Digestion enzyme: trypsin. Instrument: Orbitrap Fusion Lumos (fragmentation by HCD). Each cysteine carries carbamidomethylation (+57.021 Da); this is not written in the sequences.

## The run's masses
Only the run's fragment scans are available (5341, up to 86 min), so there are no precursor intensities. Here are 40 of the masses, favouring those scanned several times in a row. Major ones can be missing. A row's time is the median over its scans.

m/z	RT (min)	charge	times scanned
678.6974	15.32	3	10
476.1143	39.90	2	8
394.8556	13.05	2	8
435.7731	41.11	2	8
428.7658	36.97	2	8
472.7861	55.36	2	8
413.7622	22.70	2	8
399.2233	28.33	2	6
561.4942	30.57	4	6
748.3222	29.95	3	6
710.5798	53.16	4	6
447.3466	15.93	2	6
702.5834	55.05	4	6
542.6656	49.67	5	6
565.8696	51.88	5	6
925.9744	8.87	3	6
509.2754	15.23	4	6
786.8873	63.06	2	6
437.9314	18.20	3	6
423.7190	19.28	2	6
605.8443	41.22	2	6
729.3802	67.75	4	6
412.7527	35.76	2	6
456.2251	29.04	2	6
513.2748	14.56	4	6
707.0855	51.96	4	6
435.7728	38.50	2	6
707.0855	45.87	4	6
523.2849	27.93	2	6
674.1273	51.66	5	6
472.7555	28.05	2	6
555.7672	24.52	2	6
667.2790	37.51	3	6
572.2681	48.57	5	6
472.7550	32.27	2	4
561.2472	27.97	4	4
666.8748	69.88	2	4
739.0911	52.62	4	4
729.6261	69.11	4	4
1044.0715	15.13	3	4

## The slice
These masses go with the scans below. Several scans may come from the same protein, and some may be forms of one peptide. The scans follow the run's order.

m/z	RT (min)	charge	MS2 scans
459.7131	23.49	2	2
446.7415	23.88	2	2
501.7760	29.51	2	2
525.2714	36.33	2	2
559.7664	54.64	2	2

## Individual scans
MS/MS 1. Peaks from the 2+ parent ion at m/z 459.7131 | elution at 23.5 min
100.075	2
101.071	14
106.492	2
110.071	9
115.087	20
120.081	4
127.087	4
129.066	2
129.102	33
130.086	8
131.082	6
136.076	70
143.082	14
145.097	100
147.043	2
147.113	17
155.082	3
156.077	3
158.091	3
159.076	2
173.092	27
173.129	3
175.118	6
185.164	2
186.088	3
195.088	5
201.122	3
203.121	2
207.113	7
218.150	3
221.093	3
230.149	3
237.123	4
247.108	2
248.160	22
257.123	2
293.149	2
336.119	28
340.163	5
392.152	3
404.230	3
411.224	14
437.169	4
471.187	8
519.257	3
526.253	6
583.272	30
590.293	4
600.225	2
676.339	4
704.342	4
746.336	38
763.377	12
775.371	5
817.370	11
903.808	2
Assignments: 147.113 (y1+), 248.160 (y2+), 411.224 (y3+), 526.253 (y4+), 583.272 (y5+), 746.336 (y6+), 817.370 (y7+), 173.092 (b2+), 129.102 (y1-H2O+), 130.086 (y1-NH3+), 230.149 (y2-H2O+), 155.082 (b2-H2O+), 145.097 (a2+), 221.093 (int. YG), 336.119 (int. YGD), 437.169 (int. GDYT), 136.076 (imm Y)
Likeliest peptide: TAYGDYTK
ID confidence: 0.99
Next best: none close

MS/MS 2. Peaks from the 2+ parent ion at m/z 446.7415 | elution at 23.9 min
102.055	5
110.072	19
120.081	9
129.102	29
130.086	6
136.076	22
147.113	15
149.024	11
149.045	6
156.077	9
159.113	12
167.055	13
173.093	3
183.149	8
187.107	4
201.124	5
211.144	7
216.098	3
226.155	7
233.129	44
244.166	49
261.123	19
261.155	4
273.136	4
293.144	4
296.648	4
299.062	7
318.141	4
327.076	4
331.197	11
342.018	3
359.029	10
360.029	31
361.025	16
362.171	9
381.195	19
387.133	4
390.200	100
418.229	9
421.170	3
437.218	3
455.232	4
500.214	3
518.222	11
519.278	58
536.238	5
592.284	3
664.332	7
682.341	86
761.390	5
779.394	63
Assignments: 147.113 (y1+), 244.166 (y2+), 331.197 (y3+), 418.229 (y4+), 519.278 (y5+), 682.341 (y6+), 779.394 (y7+), 390.200 (y7++), 211.144 (b2+), 129.102 (y1-H2O+), 130.086 (y1-NH3+), 226.155 (y2-H2O+), 664.332 (y6-H2O+), 761.390 (y7-H2O+), 381.195 (y7-H2O++), 183.149 (a2+), 233.129 (int. PY-CO), 261.123 (int. PY), 362.171 (int. PYT), 536.238 (int. PYTSS), 136.076 (imm Y)
Likeliest peptide: IPYTSSPK
ID confidence: 0.99
Next best: none close

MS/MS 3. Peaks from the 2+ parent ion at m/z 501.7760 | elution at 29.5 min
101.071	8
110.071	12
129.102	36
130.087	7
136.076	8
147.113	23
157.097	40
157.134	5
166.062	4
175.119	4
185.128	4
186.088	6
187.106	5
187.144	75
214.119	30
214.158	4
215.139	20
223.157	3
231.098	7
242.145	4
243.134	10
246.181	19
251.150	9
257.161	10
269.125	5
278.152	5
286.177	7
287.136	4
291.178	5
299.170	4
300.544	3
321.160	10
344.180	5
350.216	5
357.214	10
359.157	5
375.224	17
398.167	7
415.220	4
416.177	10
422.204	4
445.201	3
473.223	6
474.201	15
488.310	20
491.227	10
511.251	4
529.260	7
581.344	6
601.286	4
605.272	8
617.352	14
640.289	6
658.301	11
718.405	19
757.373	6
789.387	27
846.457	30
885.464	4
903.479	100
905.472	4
Assignments: 147.113 (y1+), 246.181 (y2+), 375.224 (y3+), 488.310 (y4+), 617.352 (y5+), 718.405 (y6+), 846.457 (y8+), 903.479 (y9+), 157.097 (b2+), 214.119 (b3+), 757.373 (b8+), 130.087 (y1-NH3+), 357.214 (y3-H2O+), 415.220 (y8-NH3++), 885.464 (y9-H2O+), 129.102 (a2+), 186.088 (int. GGA), 215.139 (int. EI-CO), 231.098 (int. TE), 243.134 (int. EI), 287.136 (int. GGAT), 344.180 (int. TEI), 359.157 (int. GATE), 473.223 (int. TEIE)
Likeliest peptide: VGGATEIEVK
ID confidence: 0.99
Next best: none close

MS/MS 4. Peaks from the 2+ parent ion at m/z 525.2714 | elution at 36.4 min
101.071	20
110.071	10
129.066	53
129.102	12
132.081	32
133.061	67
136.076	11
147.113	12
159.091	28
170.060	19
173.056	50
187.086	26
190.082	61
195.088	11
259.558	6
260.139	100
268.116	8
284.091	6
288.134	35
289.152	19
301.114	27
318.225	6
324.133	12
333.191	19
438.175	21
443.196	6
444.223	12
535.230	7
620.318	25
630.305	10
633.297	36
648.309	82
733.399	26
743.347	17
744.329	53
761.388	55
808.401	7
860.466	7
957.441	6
Assignments: 133.061 (y1+), 190.082 (y2+), 289.152 (y3+), 195.088 (b2+), 324.133 (b3+), 438.175 (b5+), 535.230 (b6+), 268.116 (b6++), 648.309 (b7+), 761.388 (b8+), 860.466 (b9+), 173.056 (y2-NH3+), 630.305 (b7-H2O+), 620.318 (a7+), 733.399 (a8+), 110.071 (imm H)
Likeliest peptide: GHEGGPLIVGN
ID confidence: 0.99
Next best: none close

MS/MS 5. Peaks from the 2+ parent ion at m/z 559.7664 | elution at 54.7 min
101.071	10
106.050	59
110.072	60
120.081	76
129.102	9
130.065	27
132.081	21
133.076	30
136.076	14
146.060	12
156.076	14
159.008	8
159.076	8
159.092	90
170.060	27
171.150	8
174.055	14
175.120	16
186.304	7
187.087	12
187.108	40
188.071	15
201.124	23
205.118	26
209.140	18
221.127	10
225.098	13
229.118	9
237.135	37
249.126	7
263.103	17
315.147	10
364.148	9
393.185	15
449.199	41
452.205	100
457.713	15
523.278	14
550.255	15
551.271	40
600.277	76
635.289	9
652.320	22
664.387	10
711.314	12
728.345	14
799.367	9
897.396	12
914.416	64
Assignments: 106.050 (y1+), 205.118 (y2+), 315.147 (b2+), 452.205 (b3+), 551.271 (b4+), 652.320 (b5+), 914.416 (b7+), 457.713 (b7++), 187.108 (y2-H2O+), 449.199 (y4-H2O+), 550.255 (y5-H2O+), 635.289 (b5-NH3+), 897.396 (b7-NH3+), 523.278 (a4+), 201.124 (int. VT), 209.140 (int. HV-CO), 237.135 (int. HV), 263.103 (int. FD), 364.148 (int. TFD), 101.071 (imm Q), 110.072 (imm H), 120.081 (imm F), 159.092 (imm W)
Likeliest peptide: WQHVTFDVS
ID confidence: 0.99
Next best: none close

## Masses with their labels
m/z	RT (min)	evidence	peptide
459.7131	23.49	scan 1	TAYGDYTK
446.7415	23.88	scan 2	IPYTSSPK
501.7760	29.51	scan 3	VGGATEIEVK
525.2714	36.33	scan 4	GHEGGPLIVGN
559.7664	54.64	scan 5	WQHVTFDVS